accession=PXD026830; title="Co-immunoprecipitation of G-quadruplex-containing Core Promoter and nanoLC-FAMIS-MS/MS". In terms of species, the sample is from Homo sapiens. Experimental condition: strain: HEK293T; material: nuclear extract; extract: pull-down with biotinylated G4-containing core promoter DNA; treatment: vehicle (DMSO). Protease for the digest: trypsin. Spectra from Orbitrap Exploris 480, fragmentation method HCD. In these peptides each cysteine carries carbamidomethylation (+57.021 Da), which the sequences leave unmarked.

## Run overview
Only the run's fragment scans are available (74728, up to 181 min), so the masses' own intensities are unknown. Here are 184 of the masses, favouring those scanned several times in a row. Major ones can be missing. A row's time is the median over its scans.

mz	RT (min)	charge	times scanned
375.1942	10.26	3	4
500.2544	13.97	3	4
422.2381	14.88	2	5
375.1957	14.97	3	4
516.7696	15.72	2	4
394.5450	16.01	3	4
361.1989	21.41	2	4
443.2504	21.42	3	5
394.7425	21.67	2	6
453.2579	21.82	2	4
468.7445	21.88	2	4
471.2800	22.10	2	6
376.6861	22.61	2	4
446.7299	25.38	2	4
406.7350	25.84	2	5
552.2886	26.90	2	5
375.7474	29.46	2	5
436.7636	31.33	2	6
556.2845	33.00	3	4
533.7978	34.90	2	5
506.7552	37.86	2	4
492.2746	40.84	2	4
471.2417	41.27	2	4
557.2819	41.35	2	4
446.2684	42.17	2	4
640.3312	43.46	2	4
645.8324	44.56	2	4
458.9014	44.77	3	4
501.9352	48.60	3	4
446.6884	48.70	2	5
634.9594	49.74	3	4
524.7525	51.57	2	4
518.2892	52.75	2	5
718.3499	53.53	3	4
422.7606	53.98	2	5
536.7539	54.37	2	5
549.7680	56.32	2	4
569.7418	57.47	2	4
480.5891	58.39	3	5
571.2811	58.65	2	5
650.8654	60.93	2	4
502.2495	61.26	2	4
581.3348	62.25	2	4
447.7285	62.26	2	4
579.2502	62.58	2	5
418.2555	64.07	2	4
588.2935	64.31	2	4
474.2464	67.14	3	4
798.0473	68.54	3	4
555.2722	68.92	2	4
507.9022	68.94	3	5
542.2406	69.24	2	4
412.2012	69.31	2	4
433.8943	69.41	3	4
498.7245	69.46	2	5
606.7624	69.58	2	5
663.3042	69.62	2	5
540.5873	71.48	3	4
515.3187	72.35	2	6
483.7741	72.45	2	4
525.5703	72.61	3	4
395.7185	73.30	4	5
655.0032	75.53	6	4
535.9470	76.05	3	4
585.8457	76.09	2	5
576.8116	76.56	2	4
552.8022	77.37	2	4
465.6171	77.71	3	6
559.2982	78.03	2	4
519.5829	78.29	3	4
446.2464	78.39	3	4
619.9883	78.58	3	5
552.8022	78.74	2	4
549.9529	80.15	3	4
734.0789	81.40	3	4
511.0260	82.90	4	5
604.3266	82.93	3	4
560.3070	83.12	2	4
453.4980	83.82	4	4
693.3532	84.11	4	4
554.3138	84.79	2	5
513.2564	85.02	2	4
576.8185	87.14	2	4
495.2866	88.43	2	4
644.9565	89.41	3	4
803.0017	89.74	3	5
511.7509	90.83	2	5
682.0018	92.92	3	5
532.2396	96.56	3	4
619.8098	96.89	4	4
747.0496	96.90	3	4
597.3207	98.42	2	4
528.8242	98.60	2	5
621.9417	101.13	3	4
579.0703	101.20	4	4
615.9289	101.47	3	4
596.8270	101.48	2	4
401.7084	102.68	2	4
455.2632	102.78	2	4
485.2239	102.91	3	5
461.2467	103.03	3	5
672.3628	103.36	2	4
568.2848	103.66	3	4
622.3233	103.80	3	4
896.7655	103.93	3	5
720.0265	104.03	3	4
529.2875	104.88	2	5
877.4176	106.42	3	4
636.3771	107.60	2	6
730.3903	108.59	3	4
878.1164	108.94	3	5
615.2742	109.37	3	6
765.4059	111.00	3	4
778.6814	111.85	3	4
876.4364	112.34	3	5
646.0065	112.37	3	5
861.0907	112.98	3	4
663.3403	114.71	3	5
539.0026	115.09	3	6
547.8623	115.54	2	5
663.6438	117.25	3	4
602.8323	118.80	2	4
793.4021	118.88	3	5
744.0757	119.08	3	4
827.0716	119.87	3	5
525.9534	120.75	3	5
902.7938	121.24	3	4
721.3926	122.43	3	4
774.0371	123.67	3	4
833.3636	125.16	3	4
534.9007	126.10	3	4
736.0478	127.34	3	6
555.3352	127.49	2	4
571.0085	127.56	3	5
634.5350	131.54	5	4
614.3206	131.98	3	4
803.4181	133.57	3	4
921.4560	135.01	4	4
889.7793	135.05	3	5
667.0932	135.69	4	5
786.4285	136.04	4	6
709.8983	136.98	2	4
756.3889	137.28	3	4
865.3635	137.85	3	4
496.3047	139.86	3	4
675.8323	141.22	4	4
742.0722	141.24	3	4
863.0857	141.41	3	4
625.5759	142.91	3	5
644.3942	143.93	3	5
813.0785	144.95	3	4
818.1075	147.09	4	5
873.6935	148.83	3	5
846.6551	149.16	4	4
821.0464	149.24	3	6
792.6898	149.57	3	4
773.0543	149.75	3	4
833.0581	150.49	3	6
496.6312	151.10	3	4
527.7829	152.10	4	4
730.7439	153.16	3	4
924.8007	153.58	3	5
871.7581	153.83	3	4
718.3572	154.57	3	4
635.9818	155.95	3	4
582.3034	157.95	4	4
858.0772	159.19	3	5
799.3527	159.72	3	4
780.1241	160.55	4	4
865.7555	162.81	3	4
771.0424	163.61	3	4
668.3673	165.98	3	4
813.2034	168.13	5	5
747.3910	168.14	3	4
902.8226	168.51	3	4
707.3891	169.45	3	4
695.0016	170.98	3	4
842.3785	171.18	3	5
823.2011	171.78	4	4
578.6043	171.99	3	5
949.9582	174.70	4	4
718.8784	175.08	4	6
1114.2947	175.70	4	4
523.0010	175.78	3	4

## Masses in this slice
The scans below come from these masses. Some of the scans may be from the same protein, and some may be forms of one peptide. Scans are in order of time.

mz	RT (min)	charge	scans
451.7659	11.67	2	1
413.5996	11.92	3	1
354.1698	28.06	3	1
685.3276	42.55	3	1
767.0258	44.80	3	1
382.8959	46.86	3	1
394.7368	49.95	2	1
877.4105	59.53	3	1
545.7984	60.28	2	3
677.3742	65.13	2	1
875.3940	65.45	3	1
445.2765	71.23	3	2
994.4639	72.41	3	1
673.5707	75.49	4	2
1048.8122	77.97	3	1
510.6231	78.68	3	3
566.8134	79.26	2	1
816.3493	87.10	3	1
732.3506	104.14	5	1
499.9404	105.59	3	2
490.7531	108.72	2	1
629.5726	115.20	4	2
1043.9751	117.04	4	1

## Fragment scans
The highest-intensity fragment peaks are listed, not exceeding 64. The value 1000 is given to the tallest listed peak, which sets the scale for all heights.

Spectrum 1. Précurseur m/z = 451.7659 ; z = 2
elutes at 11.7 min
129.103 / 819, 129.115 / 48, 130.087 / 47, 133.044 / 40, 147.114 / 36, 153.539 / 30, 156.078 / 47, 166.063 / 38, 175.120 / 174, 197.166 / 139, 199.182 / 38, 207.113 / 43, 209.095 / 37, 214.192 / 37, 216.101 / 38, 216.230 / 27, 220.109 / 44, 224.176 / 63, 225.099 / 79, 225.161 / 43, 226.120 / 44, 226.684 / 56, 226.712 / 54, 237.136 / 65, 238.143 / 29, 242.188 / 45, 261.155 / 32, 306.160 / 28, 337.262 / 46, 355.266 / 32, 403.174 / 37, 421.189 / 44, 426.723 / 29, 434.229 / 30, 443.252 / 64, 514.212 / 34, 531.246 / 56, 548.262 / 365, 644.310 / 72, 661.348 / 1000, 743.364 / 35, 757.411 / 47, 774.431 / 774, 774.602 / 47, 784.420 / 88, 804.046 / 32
Assignments: 175.12 -> y1 +R; 306.16 -> y2 +M; 548.26 -> y4 +NQ; 661.35 -> y5 +I; 774.43 -> y6 +L; 242.19 -> b2 +KL; 355.27 -> b3 +I; 757.41 -> y6-NH3; 224.18 -> b2-H2O; 225.16 -> b2-NH3; 337.26 -> b3-H2O; 214.19 -> a2; 443.25 -> parent-NH3++; 129.12 -> imm R
Likeliest peptide: KLINQMR
Chance of being right: 99%

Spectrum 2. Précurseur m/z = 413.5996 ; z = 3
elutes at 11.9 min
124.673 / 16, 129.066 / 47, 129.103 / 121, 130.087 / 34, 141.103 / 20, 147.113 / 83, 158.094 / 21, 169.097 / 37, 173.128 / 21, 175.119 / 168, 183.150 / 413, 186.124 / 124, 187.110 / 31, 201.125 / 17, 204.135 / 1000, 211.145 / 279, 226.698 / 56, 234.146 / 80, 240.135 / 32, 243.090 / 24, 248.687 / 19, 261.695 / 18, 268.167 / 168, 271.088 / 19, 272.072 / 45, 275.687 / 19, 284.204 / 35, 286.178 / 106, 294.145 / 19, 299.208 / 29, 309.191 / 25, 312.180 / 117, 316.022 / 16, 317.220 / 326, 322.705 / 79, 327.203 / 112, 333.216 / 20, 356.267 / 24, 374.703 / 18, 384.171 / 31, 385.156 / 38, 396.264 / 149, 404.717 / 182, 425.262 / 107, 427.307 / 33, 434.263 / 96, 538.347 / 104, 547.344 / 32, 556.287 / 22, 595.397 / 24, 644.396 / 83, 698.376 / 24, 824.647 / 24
Assignments: 147.11 -> y1 +K; 234.15 -> y2 +S; 333.22 -> y3 +V; 434.26 -> y4 +T; 547.34 -> y5 +I; 644.40 -> y6 +P; 322.71 -> y6++; 129.10 -> b2++ +KK; 356.27 -> b3 +V; 595.40 -> b6 +PAA; 130.09 -> y1-NH3
Likeliest peptide: KKVPAAPITVSK
Chance of being right: 90%

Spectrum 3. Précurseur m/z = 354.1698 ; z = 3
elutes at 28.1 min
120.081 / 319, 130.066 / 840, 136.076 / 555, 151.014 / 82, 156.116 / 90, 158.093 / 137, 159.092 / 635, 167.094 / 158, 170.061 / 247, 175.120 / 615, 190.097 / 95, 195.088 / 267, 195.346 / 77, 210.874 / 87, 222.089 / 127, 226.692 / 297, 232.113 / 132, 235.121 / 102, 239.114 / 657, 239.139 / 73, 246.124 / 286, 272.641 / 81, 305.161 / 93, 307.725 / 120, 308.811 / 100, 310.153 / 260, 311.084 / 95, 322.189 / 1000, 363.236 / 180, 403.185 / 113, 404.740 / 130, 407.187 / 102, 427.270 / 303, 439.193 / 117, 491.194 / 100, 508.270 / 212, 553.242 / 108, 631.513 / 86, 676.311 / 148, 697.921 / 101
Assignments: 175.12 -> y1 +R; 322.19 -> y2 +F; 508.27 -> y3 +W; 239.11 -> b2 +TH; 310.15 -> b3 +A; 439.19 -> b4 +E; 553.24 -> b5 +N; 158.09 -> y1-NH3; 305.16 -> y2-NH3; 246.12 -> y3-NH3++; 403.19 -> y6-NH3++; 120.08 -> imm F; 159.09 -> imm W
Likeliest peptide: THAENWFR
Chance of being right: 99%

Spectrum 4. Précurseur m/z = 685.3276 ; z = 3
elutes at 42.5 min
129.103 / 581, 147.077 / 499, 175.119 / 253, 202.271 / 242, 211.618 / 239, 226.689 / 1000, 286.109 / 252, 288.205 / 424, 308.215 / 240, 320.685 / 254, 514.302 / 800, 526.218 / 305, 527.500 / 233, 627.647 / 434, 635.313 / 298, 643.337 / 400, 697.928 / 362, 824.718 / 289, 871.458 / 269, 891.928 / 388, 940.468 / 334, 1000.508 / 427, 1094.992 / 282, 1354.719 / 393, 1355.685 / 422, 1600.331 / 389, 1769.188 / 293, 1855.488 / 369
Assignments: 175.12 -> y1 +R; 288.21 -> y2 +I; 514.30 -> y4 +PE; 643.34 -> y5 +E; 871.46 -> y7 +DL; 1000.51 -> y8 +E; 1354.72 -> y11 +PEK; 891.93 -> y15++; 940.47 -> y16++ +P; 147.08 -> a2
Likeliest peptide: SSPANNEPEKEDLEPEIR
Chance of being right: 90%

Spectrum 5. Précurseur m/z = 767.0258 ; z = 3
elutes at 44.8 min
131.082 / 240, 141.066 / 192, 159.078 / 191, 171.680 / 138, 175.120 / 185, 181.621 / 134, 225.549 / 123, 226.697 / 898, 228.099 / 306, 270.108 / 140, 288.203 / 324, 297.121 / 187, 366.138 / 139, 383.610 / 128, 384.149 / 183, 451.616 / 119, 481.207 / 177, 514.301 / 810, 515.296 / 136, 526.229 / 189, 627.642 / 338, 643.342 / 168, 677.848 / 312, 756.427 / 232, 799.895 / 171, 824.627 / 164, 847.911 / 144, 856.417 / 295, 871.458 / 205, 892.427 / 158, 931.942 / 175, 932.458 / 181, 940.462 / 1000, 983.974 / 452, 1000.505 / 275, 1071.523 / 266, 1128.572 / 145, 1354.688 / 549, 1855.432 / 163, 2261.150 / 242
Relative to scan 4, the neutral mass is about 245.09 Da heavier. Shared peaks include scan 4's y1, y2, y4, y5, y7, y8 and y16++.
Assignments: 175.12 -> y1 +R; 288.20 -> y2 +I; 514.30 -> y4 +PE; 643.34 -> y5 +E; 756.43 -> y6 +L; 871.46 -> y7 +D; 1000.51 -> y8 +E; 1354.69 -> y11 +PEK; 677.85 -> y11++; 856.42 -> y14++ +NNE; 940.46 -> y16++ +PA; 983.97 -> y17++ +S; 159.08 -> b2 +GT; 847.91 -> y14-NH3++; 931.94 -> y16-NH3++; 141.07 -> b2-H2O; 228.10 -> b3-H2O; 131.08 -> a2; 526.23 -> PANNE internal
Likeliest peptide: GTSSSPANNEPEKEDLEPEIR
Chance of being right: 99%

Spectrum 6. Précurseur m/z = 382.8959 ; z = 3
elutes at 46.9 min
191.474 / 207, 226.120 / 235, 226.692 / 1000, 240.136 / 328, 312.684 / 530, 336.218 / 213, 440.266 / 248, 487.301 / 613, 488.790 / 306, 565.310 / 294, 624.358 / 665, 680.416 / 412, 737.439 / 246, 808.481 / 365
Assignments: 487.30 -> y5; 624.36 -> y6 +H; 312.68 -> y6++; 737.44 -> y7 +L; 808.48 -> y8 +A; 440.27 -> y9++ +A; 488.79 -> y10++ +P; 226.12 -> GPA internal; 240.14 -> PAA internal
Likeliest peptide: LGPAALHALGAR
Chance of being right: 99%

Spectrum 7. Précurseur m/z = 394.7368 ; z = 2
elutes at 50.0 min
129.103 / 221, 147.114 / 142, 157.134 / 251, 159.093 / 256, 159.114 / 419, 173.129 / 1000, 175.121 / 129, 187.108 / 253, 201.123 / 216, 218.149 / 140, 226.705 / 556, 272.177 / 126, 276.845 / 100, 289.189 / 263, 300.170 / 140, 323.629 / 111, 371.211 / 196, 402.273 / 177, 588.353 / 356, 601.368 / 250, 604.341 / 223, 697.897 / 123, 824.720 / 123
Assignments: 147.11 -> y1 +K; 218.15 -> y2 +A; 289.19 -> y3 +A; 402.27 -> y4 +I; 588.35 -> y5 +W; 201.12 -> b2 +SL; 129.10 -> y1-H2O; 173.13 -> a2; 272.18 -> LW-CO internal; 300.17 -> LW internal; 371.21 -> WIA internal; 159.09 -> imm W
Likeliest peptide: SLWIAAK
Chance of being right: 99%

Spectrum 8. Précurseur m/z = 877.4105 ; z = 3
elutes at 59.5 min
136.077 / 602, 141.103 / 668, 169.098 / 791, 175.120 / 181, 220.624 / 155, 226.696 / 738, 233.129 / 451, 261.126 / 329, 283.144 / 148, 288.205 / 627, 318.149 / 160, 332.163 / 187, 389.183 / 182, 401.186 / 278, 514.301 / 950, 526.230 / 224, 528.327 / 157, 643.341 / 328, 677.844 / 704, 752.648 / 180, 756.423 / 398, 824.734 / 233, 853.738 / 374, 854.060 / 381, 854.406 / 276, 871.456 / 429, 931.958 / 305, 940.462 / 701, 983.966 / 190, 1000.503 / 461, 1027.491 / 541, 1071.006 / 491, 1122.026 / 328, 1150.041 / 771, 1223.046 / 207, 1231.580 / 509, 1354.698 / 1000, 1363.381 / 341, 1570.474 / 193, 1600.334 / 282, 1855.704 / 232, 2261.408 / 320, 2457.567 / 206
Compared with scan 5, the neutral mass is about 331.15 Da heavier. Shared peaks include scan 5's y5, y6, y7, y8, y11, y11++, y16++ and y17++.
Assignments: 175.12 -> y1 +R; 288.21 -> y2 +I; 514.30 -> y4 +PE; 643.34 -> y5 +E; 756.42 -> y6 +L; 871.46 -> y7 +D; 1000.50 -> y8 +E; 1354.70 -> y11 +PEK; 677.84 -> y11++; 940.46 -> y16++; 983.97 -> y17++ +S; 1027.49 -> y18++ +S; 1071.01 -> y19++ +S; 1150.04 -> y21++ +GT; 1231.58 -> y22++ +Y; 853.74 -> y23+++ +P; 169.10 -> b2 +AP; 332.16 -> b3 +Y; 389.18 -> b4 +G; 931.96 -> y16-NH3++; 1223.05 -> y22-NH3++; 141.10 -> a2; 233.13 -> PY-CO internal; 261.13 -> PY internal; 318.15 -> PYG internal; 526.23 -> PANNE internal; 136.08 -> imm Y
Likeliest peptide: APYGTSSSPANNEPEKEDLEPEIR
Chance of being right: 99%

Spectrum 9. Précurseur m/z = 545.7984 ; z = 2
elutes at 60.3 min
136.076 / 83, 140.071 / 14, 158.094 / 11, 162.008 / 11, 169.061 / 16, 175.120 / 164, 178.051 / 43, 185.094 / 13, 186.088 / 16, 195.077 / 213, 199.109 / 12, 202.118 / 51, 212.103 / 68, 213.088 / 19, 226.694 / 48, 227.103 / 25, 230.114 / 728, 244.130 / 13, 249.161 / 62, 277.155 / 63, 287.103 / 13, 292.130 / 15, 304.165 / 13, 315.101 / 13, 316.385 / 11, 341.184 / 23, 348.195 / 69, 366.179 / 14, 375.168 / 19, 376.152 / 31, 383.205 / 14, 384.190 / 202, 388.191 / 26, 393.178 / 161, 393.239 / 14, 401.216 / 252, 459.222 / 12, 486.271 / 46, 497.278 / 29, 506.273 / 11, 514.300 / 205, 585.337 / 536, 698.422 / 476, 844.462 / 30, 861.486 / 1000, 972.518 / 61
Assignments: 175.12 -> y1 +R; 304.17 -> y2 +E; 401.22 -> y3 +P; 514.30 -> y4 +L; 585.34 -> y5 +A; 698.42 -> y6 +L; 861.49 -> y7 +Y; 230.11 -> b2 +TQ; 393.18 -> b3 +Y; 158.09 -> y1-NH3; 383.21 -> y3-H2O; 384.19 -> y3-NH3; 497.28 -> y4-NH3; 844.46 -> y7-NH3; 972.52 -> y8-NH3; 486.27 -> y8-H2O++; 212.10 -> b2-H2O; 213.09 -> b2-NH3; 375.17 -> b3-H2O; 376.15 -> b3-NH3; 202.12 -> a2; 199.11 -> PE-CO internal; 227.10 -> PE internal; 249.16 -> YL-CO internal; 277.16 -> YL internal; 292.13 -> QY internal; 348.20 -> YLA internal; 136.08 -> imm Y
Likeliest peptide: TQYLALPER
Chance of being right: 99%

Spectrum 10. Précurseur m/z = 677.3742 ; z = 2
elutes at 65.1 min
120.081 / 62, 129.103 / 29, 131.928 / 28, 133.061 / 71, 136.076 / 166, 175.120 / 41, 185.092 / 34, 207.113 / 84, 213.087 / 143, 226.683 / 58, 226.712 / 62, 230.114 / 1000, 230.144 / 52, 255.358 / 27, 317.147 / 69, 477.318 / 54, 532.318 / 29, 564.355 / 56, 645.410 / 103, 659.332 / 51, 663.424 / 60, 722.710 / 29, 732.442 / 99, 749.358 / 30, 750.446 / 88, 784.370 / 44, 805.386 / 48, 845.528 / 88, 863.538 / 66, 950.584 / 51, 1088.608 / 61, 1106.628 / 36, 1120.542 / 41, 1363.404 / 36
Assignments: 133.06 -> y1 +N; 230.11 -> y2 +P; 317.15 -> y3 +S; 477.32 -> b4; 564.36 -> b5 +S; 663.42 -> b6 +V; 750.45 -> b7 +S; 863.54 -> b8 +L; 950.58 -> b9 +S; 213.09 -> y2-NH3; 645.41 -> b6-H2O; 732.44 -> b7-H2O; 845.53 -> b8-H2O; 1106.63 -> b11-H2O; 185.09 -> SP internal
Likeliest peptide: ILIHSVSLSSSPN
Chance of being right: 99%

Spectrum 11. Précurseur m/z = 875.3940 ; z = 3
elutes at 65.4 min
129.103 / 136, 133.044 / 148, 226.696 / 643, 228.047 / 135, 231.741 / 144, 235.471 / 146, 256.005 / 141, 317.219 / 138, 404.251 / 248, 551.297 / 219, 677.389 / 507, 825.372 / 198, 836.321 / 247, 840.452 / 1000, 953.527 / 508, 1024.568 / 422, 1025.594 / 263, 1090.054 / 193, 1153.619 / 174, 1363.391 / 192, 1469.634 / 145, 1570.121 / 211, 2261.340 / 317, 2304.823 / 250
Assignments: 317.22 -> y3 +GLK; 404.25 -> y4 +S; 677.39 -> y7 +SSV; 840.45 -> y8 +Y; 953.53 -> y9 +I; 1024.57 -> y10 +A; 1153.62 -> y11 +E; 551.30 -> b5; 825.37 -> b7 +NC; 836.32 -> b14++; 129.10 -> y1-H2O; 133.04 -> imm C(cam)
Likeliest peptide: EKGHVNCPNDCCEAIYSSVSGLK
Chance of being right: 90%

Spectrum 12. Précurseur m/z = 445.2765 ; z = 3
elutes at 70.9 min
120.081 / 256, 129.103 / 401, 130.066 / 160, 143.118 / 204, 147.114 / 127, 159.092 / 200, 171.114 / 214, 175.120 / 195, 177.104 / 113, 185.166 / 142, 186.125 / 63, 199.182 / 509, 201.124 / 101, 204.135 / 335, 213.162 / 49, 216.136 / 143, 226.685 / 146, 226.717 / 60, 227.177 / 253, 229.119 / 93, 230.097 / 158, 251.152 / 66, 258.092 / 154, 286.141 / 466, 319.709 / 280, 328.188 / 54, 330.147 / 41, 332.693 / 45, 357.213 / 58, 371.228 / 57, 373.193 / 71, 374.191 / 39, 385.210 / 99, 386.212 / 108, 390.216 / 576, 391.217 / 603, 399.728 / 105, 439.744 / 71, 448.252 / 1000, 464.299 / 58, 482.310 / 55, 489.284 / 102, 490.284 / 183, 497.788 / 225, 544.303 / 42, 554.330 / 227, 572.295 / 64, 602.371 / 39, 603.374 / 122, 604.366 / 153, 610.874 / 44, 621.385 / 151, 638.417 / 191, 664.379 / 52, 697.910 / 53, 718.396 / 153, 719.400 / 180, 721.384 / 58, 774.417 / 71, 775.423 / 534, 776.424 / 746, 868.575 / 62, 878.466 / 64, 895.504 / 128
Assignments: 175.12 -> y1 +R; 638.42 -> y5; 319.71 -> y5++; 399.73 -> y6++ +C; 895.50 -> y7 +P; 448.25 -> y7++; 497.79 -> y8++ +V; 554.33 -> y9++ +L; 610.87 -> y10++ +L; 227.18 -> b2 +LL; 621.39 -> y5-NH3; 391.22 -> y6-NH3++; 878.47 -> y7-NH3; 439.74 -> y7-NH3++; 489.28 -> y8-NH3++; 602.37 -> y10-NH3++; 199.18 -> a2; 464.30 -> PPLR internal; 721.38 -> PCPPLR internal
Likeliest peptide: LLLVPCPPLRR
Chance of being right: 99%

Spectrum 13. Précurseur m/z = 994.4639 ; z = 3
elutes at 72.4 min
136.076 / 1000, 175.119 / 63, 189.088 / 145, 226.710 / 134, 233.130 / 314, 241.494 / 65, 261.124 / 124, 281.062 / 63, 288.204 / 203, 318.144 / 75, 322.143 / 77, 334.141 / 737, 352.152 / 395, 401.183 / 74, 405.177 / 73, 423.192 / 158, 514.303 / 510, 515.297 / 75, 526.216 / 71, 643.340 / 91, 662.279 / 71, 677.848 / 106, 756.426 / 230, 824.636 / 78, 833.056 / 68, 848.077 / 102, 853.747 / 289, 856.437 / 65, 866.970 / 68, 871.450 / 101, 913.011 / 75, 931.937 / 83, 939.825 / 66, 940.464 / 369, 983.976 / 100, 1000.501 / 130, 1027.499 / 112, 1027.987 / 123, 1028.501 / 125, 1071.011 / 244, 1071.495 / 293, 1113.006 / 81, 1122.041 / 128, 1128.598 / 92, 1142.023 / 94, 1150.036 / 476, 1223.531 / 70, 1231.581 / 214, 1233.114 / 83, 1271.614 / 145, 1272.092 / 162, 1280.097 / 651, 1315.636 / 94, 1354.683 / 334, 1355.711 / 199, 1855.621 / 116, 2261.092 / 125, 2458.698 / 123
Compared with scan 8, the neutral mass is about 351.16 Da heavier. Recurring here: that scan's y11, y11++, y16++, y17++, y18++, y19++, y21++ and y22++.
Assignments: 175.12 -> y1 +R; 288.20 -> y2 +I; 514.30 -> y4 +PE; 643.34 -> y5 +E; 756.43 -> y6 +L; 871.45 -> y7 +D; 1000.50 -> y8 +E; 1128.60 -> y9 +K; 1354.68 -> y11 +PE; 677.85 -> y11++; 940.46 -> y16++; 983.98 -> y17++ +S; 1027.50 -> y18++ +S; 1071.01 -> y19++ +S; 1150.04 -> y21++ +GT; 1231.58 -> y22++ +Y; 1280.10 -> y23++ +P; 1315.64 -> y24++ +A; 189.09 -> b2 +TS; 352.15 -> b3 +Y; 423.19 -> b4 +A; 931.94 -> y16-NH3++; 1113.01 -> y20-NH3++; 334.14 -> b3-H2O; 405.18 -> b4-H2O; 233.13 -> PY-CO internal; 261.12 -> PY internal; 318.14 -> PYG internal; 322.14 -> SYA internal; 136.08 -> imm Y
Likeliest peptide: TSYAPYGTSSSPANNEPEKEDLEPEIR
Chance of being right: 99%

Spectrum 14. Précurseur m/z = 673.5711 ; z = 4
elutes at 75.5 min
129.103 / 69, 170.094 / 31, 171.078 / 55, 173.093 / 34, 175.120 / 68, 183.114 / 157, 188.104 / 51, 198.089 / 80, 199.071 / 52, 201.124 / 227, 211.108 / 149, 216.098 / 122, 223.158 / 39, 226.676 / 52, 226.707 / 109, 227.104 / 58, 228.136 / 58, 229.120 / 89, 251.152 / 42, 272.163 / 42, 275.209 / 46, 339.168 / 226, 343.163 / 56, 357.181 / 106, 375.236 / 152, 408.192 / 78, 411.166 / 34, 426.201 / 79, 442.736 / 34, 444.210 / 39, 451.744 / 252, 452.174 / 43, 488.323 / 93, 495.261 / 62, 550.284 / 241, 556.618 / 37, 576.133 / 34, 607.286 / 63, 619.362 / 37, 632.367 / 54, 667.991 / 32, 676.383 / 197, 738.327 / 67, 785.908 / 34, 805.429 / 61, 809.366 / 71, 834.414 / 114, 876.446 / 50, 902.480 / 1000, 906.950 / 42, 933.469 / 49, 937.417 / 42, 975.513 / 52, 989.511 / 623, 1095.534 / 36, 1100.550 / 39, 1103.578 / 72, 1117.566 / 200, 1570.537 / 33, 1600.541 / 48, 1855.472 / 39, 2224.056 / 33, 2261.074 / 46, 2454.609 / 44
Assignments: 275.21 -> y2 +KK; 632.37 -> y5 +LED; 933.47 -> y7 +WD; 1103.58 -> y9 +GL; 834.41 -> y14++; 556.62 -> y14+++; 411.17 -> b4; 607.29 -> b6 +PV; 738.33 -> b7 +M; 809.37 -> b8 +A; 937.42 -> b10 +AG; 129.10 -> y1-H2O; 199.07 -> b2-H2O
Likeliest peptide: TDGHPVMAAGSPCGHIGLWDLEDKK
Chance of being right: 90%
Likely interfering peptide: EVQSPEGMISLR [z=2] - 175.12 -> y1; 229.12 -> b2; 357.18 -> b3; 375.24 -> y3; 444.21 -> b4; 488.32 -> y4; 619.36 -> y5; 676.38 -> y6; 805.43 -> y7; 902.48 -> y8; 989.51 -> y9; 1117.57 -> y10

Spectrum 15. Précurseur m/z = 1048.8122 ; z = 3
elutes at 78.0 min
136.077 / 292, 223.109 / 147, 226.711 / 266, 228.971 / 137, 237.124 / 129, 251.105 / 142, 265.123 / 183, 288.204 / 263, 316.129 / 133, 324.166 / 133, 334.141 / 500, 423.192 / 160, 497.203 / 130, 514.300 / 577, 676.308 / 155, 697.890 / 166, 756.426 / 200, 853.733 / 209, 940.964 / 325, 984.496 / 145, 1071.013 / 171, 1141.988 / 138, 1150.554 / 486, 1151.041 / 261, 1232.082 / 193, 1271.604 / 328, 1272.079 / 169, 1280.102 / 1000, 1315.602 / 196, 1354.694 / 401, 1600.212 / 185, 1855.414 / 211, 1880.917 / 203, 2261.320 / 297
Relative to scan 13, this peptide measures about 163.04 Da heavier. Shared peaks include scan 13's y2, y4, y6, y11, y19++ and y23++.
Assignments: 288.20 -> y2 +IR; 514.30 -> y4 +PE; 756.43 -> y6 +LE; 1354.69 -> y11; 1071.01 -> y19++; 1280.10 -> y23++; 1315.60 -> y24++ +A; 265.12 -> b2 +YT; 1271.60 -> y23-NH3++; 334.14 -> b3-H2O; 497.20 -> b4-H2O; 237.12 -> a2; 223.11 -> SY-CO internal; 251.11 -> SY internal; 423.19 -> TSYA internal; 136.08 -> imm Y
Likeliest peptide: YTSYAPYGTSSSPANNEPEKEDLEPEIR
Chance of being right: 90%

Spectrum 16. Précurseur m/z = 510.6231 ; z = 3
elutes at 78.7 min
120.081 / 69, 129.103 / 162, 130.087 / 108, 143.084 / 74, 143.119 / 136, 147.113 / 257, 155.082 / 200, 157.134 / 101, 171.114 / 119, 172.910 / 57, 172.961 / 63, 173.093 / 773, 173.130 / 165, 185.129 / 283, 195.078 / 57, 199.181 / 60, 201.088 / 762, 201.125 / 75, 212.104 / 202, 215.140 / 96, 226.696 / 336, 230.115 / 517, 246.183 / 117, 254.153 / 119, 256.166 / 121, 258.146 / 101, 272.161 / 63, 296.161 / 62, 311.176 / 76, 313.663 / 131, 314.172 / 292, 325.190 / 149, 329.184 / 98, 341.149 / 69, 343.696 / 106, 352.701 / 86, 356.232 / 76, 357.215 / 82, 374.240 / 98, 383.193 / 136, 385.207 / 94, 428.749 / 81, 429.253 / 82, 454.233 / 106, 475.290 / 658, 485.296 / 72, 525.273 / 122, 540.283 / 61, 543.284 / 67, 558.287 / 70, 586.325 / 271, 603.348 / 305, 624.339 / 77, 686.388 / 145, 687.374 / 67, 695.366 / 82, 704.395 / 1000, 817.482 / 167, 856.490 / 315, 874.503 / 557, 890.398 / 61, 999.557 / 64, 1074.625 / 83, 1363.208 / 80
Assignments: 147.11 -> y1 +K; 246.18 -> y2 +V; 374.24 -> y3 +Q; 475.29 -> y4 +T; 603.35 -> y5 +Q; 704.40 -> y6 +T; 352.70 -> y6++; 817.48 -> y7 +L; 874.50 -> y8 +G; 1074.63 -> y10 +SL; 201.09 -> b2 +AE; 314.17 -> b3 +L; 385.21 -> b4 +A; 543.28 -> b6 +AS; 129.10 -> y1-H2O; 130.09 -> y1-NH3; 356.23 -> y3-H2O; 357.22 -> y3-NH3; 586.33 -> y5-NH3; 686.39 -> y6-H2O; 687.37 -> y6-NH3; 343.70 -> y6-H2O++; 856.49 -> y8-H2O; 428.75 -> y8-H2O++; 485.30 -> y9-H2O++; 296.16 -> b3-H2O; 525.27 -> b6-H2O; 695.37 -> b8-H2O; 173.09 -> a2; 143.08 -> AA internal; 143.12 -> LG-CO internal; 157.13 -> LA-CO internal; 171.11 -> LG internal; 173.13 -> SL-CO internal; 185.13 -> LA internal; 201.13 -> SL internal; 212.10 -> TQ-H2O internal; 215.14 -> LT internal; 230.12 -> TQ internal; 254.15 -> ASL-H2O internal; 256.17 -> LAA internal; 258.15 -> SLG internal; 272.16 -> ASL internal; 329.18 -> TQV internal; 429.25 -> y8-H2O++ iso1
Likeliest peptide: AELAASLGLTQTQVK
Chance of being right: 99%

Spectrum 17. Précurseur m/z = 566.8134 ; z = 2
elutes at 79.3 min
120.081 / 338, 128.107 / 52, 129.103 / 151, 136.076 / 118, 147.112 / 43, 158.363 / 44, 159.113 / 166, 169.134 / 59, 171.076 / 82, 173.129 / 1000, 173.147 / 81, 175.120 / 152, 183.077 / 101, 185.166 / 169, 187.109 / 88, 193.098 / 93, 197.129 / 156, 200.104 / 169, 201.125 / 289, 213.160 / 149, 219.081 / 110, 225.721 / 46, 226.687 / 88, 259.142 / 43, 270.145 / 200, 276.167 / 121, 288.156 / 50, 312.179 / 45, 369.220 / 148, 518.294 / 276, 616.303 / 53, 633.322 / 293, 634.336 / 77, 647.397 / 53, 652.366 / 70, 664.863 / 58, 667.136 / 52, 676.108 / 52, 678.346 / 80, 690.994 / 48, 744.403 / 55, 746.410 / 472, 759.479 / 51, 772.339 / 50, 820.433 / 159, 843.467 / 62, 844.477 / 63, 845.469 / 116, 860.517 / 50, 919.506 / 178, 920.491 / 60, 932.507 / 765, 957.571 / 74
Assignments: 175.12 -> y1 +R; 276.17 -> y2 +T; 518.29 -> y4 +IE; 633.32 -> y5 +D; 746.41 -> y6 +L; 845.47 -> y7 +V; 932.51 -> y8 +S; 201.13 -> b2 +SI; 288.16 -> b3 +S; 259.14 -> y2-NH3; 270.15 -> b3-H2O; 173.13 -> a2; 159.11 -> SV-CO internal; 185.17 -> VL-CO internal; 187.11 -> SV internal; 213.16 -> VL internal
Likeliest peptide: SISVLDIETR
Chance of being right: 99%

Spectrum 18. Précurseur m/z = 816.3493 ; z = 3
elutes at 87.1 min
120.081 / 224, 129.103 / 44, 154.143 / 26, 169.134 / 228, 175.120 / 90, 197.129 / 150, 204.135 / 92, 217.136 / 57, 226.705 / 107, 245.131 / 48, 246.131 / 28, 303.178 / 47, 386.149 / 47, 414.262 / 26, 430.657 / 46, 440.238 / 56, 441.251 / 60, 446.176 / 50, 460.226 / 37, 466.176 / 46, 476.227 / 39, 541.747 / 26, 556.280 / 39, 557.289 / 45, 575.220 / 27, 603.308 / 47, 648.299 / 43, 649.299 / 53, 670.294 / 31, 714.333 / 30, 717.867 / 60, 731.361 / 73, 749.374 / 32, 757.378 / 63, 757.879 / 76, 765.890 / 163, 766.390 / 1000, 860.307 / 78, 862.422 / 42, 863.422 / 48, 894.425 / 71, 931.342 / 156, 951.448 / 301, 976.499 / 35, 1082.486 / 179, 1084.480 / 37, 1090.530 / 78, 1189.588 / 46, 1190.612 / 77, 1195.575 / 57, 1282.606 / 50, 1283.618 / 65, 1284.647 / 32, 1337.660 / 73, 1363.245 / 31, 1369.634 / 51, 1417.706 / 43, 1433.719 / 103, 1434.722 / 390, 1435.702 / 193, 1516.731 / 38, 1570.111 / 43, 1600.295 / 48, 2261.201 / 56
Assignments: 175.12 -> y1 +R; 303.18 -> y2 +Q; 440.24 -> y3 +H; 603.31 -> y4 +Y; 731.36 -> y5 +Q; 894.43 -> y6 +Y; 951.45 -> y7 +G; 476.23 -> y7++; 1082.49 -> y8 +M; 541.75 -> y8++; 1195.58 -> y9 +L; 1282.61 -> y10 +S; 1369.63 -> y11 +S; 386.15 -> b3 +CPQ; 860.31 -> b8; 931.34 -> b9 +A; 714.33 -> y5-NH3; 120.08 -> imm F; 1283.62 -> y10 iso1
Likeliest peptide: CPQEGCGAAFSSLMGYQYHQR
Chance of being right: 99%

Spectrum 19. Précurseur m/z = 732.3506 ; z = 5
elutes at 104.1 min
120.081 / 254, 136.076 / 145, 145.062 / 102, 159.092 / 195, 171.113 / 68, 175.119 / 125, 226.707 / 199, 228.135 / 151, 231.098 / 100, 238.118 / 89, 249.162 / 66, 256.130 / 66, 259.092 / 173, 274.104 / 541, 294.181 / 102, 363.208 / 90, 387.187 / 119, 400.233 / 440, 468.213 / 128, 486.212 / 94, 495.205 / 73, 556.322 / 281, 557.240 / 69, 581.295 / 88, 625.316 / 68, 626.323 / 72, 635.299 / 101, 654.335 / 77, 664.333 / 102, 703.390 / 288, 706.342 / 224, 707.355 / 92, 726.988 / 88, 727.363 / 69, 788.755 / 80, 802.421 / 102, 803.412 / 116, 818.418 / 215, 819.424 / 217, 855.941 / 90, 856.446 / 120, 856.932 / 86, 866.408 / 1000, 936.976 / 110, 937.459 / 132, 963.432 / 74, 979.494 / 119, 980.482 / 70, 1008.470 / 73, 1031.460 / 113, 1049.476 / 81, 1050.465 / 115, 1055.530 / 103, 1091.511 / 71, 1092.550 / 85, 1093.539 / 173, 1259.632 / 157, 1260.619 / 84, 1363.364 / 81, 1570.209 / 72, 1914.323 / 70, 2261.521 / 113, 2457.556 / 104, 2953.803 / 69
Assignments: 175.12 -> y1 +R; 400.23 -> y3 +PQ; 556.32 -> y5 +GV; 703.39 -> y6 +F; 818.42 -> y7 +D; 1091.51 -> y9 +SW; 1259.63 -> y11 +PA; 855.94 -> y16++; 145.06 -> b2 +SG; 274.10 -> b3 +E; 387.19 -> b4 +I; 238.12 -> ASP-H2O internal; 256.13 -> ASP internal; 294.18 -> PPV internal; 557.24 -> PASWD internal; 120.08 -> imm F; 159.09 -> imm W; 819.42 -> y7 iso1; 856.45 -> y16++ iso1
Likeliest peptide: SGEIPSEQHPGASASPPCASPPVSAPASWDFGVPQR
Chance of being right: 90%

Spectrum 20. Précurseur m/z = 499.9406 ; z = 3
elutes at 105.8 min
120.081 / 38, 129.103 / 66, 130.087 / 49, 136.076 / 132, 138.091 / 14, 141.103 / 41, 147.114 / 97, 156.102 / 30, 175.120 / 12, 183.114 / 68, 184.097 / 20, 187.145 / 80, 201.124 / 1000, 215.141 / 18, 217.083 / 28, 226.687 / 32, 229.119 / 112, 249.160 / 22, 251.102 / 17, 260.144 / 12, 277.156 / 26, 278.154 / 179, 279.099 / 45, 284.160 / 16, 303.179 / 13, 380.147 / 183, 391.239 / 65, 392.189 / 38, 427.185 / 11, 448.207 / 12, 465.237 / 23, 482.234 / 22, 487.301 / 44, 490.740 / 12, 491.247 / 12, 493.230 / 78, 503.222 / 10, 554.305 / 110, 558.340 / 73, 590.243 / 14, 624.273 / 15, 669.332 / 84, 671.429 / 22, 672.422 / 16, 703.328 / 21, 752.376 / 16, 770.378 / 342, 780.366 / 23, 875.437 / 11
Assignments: 175.12 -> y1 +R; 303.18 -> y2 +Q; 487.30 -> y4 +AL; 558.34 -> y5 +A; 671.43 -> y6 +L; 215.14 -> b2 +TI; 465.24 -> b4 +YS; 187.15 -> a2; 120.08 -> imm F; 136.08 -> imm Y
Likeliest peptide: TIYSSFQLAALQR
Chance of being right: 90%

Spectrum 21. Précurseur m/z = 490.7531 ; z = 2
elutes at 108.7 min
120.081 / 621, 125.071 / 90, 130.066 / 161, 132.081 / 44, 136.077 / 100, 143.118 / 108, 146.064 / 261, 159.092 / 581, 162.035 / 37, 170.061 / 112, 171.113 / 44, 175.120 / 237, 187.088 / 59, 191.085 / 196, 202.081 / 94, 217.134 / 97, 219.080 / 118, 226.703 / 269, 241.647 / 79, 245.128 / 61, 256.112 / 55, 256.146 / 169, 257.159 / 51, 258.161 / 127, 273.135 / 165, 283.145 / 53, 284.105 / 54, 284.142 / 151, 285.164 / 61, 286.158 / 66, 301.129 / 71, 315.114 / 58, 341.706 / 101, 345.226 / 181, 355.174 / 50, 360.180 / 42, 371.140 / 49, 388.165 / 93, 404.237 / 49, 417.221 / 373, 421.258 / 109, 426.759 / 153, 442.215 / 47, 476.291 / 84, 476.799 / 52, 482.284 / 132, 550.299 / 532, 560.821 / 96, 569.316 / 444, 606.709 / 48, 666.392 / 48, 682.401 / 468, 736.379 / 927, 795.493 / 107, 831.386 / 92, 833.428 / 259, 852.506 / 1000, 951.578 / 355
Assignments: 175.12 -> y1 +R; 421.26 -> y3 +FV; 550.30 -> y4 +E; 736.38 -> y5 +W; 833.43 -> y6 +P; 417.22 -> y6++; 245.13 -> b2 +FP; 257.16 -> y2-NH3; 404.24 -> y3-NH3; 360.18 -> y5-NH3++; 217.13 -> a2; 120.08 -> imm F; 159.09 -> imm W
Likeliest peptide: FPWEFVR
Chance of being right: 98%
Likely interfering peptide: MSNWVGILSHGLR [z=3] - 219.08 -> b2; 345.23 -> y3; 482.28 -> y4; 569.32 -> y5; 682.40 -> y6; 852.51 -> y8; 951.58 -> y9

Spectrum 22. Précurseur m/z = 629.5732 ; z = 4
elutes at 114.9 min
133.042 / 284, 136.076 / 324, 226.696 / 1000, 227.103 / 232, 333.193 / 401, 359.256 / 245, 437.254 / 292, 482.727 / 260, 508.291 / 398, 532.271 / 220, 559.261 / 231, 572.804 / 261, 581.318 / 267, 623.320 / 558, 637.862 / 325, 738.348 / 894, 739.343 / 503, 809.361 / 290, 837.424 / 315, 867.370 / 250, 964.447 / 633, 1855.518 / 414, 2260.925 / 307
Assignments: 437.25 -> y3 +YVR; 508.29 -> y4 +A; 623.32 -> y5 +D; 738.35 -> y6 +D; 837.42 -> y7 +V; 581.32 -> b10++; 637.86 -> b11++ +I; 572.80 -> b10-NH3++; 227.10 -> PE internal; 133.04 -> imm C(cam); 136.08 -> imm Y
Likeliest peptide: IIHTDIKPENILMCVDDAYVR
Chance of being right: 90%

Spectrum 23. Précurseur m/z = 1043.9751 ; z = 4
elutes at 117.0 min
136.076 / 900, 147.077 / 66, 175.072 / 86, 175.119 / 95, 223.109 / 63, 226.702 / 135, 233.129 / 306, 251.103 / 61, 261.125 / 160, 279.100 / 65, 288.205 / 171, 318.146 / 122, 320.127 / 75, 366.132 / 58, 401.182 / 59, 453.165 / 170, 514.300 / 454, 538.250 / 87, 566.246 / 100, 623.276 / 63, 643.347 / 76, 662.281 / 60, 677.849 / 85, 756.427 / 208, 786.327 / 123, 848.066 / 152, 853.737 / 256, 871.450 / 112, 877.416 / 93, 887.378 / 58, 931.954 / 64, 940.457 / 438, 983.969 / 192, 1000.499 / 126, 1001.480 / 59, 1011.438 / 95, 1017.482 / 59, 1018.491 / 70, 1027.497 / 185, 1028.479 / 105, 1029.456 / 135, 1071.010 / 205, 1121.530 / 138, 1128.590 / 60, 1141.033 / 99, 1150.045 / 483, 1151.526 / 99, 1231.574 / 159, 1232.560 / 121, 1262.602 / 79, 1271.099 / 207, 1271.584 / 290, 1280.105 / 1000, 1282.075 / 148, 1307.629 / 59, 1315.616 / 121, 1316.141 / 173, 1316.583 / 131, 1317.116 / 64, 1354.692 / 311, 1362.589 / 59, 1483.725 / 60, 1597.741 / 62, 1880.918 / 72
Against scan 15, the neutral mass is about 1028.46 Da heavier. Recurring here: scan 15's y2, y4, y6, y11, y19++, y23++ and y24++.
Assignments: 175.12 -> y1 +R; 288.21 -> y2 +I; 514.30 -> y4 +PE; 643.35 -> y5 +E; 756.43 -> y6 +L; 871.45 -> y7 +D; 1000.50 -> y8 +E; 1128.59 -> y9 +K; 1354.69 -> y11 +PE; 677.85 -> y11++; 1483.73 -> y12 +E; 940.46 -> y16++; 983.97 -> y17++ +S; 1027.50 -> y18++ +S; 1071.01 -> y19++ +S; 1121.53 -> y20++ +T; 1150.05 -> y21++ +G; 1231.57 -> y22++ +Y; 1280.11 -> y23++ +P; 853.74 -> y23+++; 1315.62 -> y24++ +A; 877.42 -> y24+++; 175.07 -> b2 +SS; 453.17 -> b4 +YD; 566.25 -> b5 +L; 623.28 -> b6 +G; 786.33 -> b7 +Y; 887.38 -> b8 +T; 1029.46 -> b10 +AA; 931.95 -> y16-NH3++; 1018.49 -> y18-H2O++; 1141.03 -> y21-H2O++; 1271.10 -> y23-H2O++; 1271.58 -> y23-NH3++; 320.13 -> b3-H2O; 1011.44 -> b10-H2O; 1362.59 -> b13-H2O; 147.08 -> a2; 538.25 -> a5; 223.11 -> SY-CO internal; 233.13 -> PY-CO internal; 251.10 -> SY internal; 261.13 -> PY internal; 279.10 -> YD internal; 318.15 -> PYG internal; 366.13 -> SYD internal; 136.08 -> imm Y
Likeliest peptide: SSYDLGYTAAYTSYAPYGTSSSPANNEPEKEDLEPEIR
Chance of being right: 99%

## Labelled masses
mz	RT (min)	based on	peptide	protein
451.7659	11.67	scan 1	KLINQMR	WDR36
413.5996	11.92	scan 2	KKVPAAPITVSK	ZNF512B
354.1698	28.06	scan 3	THAENWFR	ZNF512B
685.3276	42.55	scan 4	SSPANNEPEKEDLEPEIR	DLX2
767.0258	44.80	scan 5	GTSSSPANNEPEKEDLEPEIR	DLX2
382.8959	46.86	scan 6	LGPAALHALGAR	AFG2B
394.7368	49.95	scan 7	SLWIAAK	POLG
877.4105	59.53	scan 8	APYGTSSSPANNEPEKEDLEPEIR	DLX2
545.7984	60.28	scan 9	TQYLALPER	DLX2 (or a close relative)
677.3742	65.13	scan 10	ILIHSVSLSSSPN	WDR36
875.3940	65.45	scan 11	EKGHVNCPNDCCEAIYSSVSGLK	ZNF512B
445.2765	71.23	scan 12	LLLVPCPPLRR	AFG2B
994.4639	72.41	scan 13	TSYAPYGTSSSPANNEPEKEDLEPEIR	DLX2
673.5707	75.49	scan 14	TDGHPVMAAGSPCGHIGLWDLEDKK	WDR36
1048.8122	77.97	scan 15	YTSYAPYGTSSSPANNEPEKEDLEPEIR	DLX2
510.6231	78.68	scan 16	AELAASLGLTQTQVK	DLX2 (or a close relative)
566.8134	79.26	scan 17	SISVLDIETR	WDR36
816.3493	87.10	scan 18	CPQEGCGAAFSSLMGYQYHQR	ZNF512B
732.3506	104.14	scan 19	SGEIPSEQHPGASASPPCASPPVSAPASWDFGVPQR	DLX2
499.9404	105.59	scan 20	TIYSSFQLAALQR	DLX2 (or a close relative)
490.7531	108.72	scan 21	FPWEFVR	AFG2B
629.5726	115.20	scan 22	IIHTDIKPENILMCVDDAYVR	SRPK2
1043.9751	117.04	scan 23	SSYDLGYTAAYTSYAPYGTSSSPANNEPEKEDLEPEIR	DLX2

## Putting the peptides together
- Scans 1, 10, 14 and 17: 4 peptides of WD repeat-containing protein 36 (WDR36, Q8NI36). These scans cover residues 243-273, 516-528 and 547-556 of its 895 residues.
- Scans 2, 3, 11 and 18: 4 peptides of Zinc finger protein 512B (ZNF512B, Q96KM6). These scans cover residues 471-482, 596-616, 746-768 and 806-813 of its 892 residues.
- Scans 4, 5, 8, 9, 13, 15, 16, 19, 20 and 23: 10 peptides of Homeobox protein DLX-2 (DLX2, Q07687). These scans cover residues 106-143, 157-169, 174-197 and 213-248 of its 328 residues. 3 of the peptides could also come from a close relative.
- Scans 6, 12 and 21: 3 peptides of ATPase family gene 2 protein homolog B (AFG2B, Q9BVQ7). These scans cover residues 31-42, 99-109 and 486-492 of its 753 residues.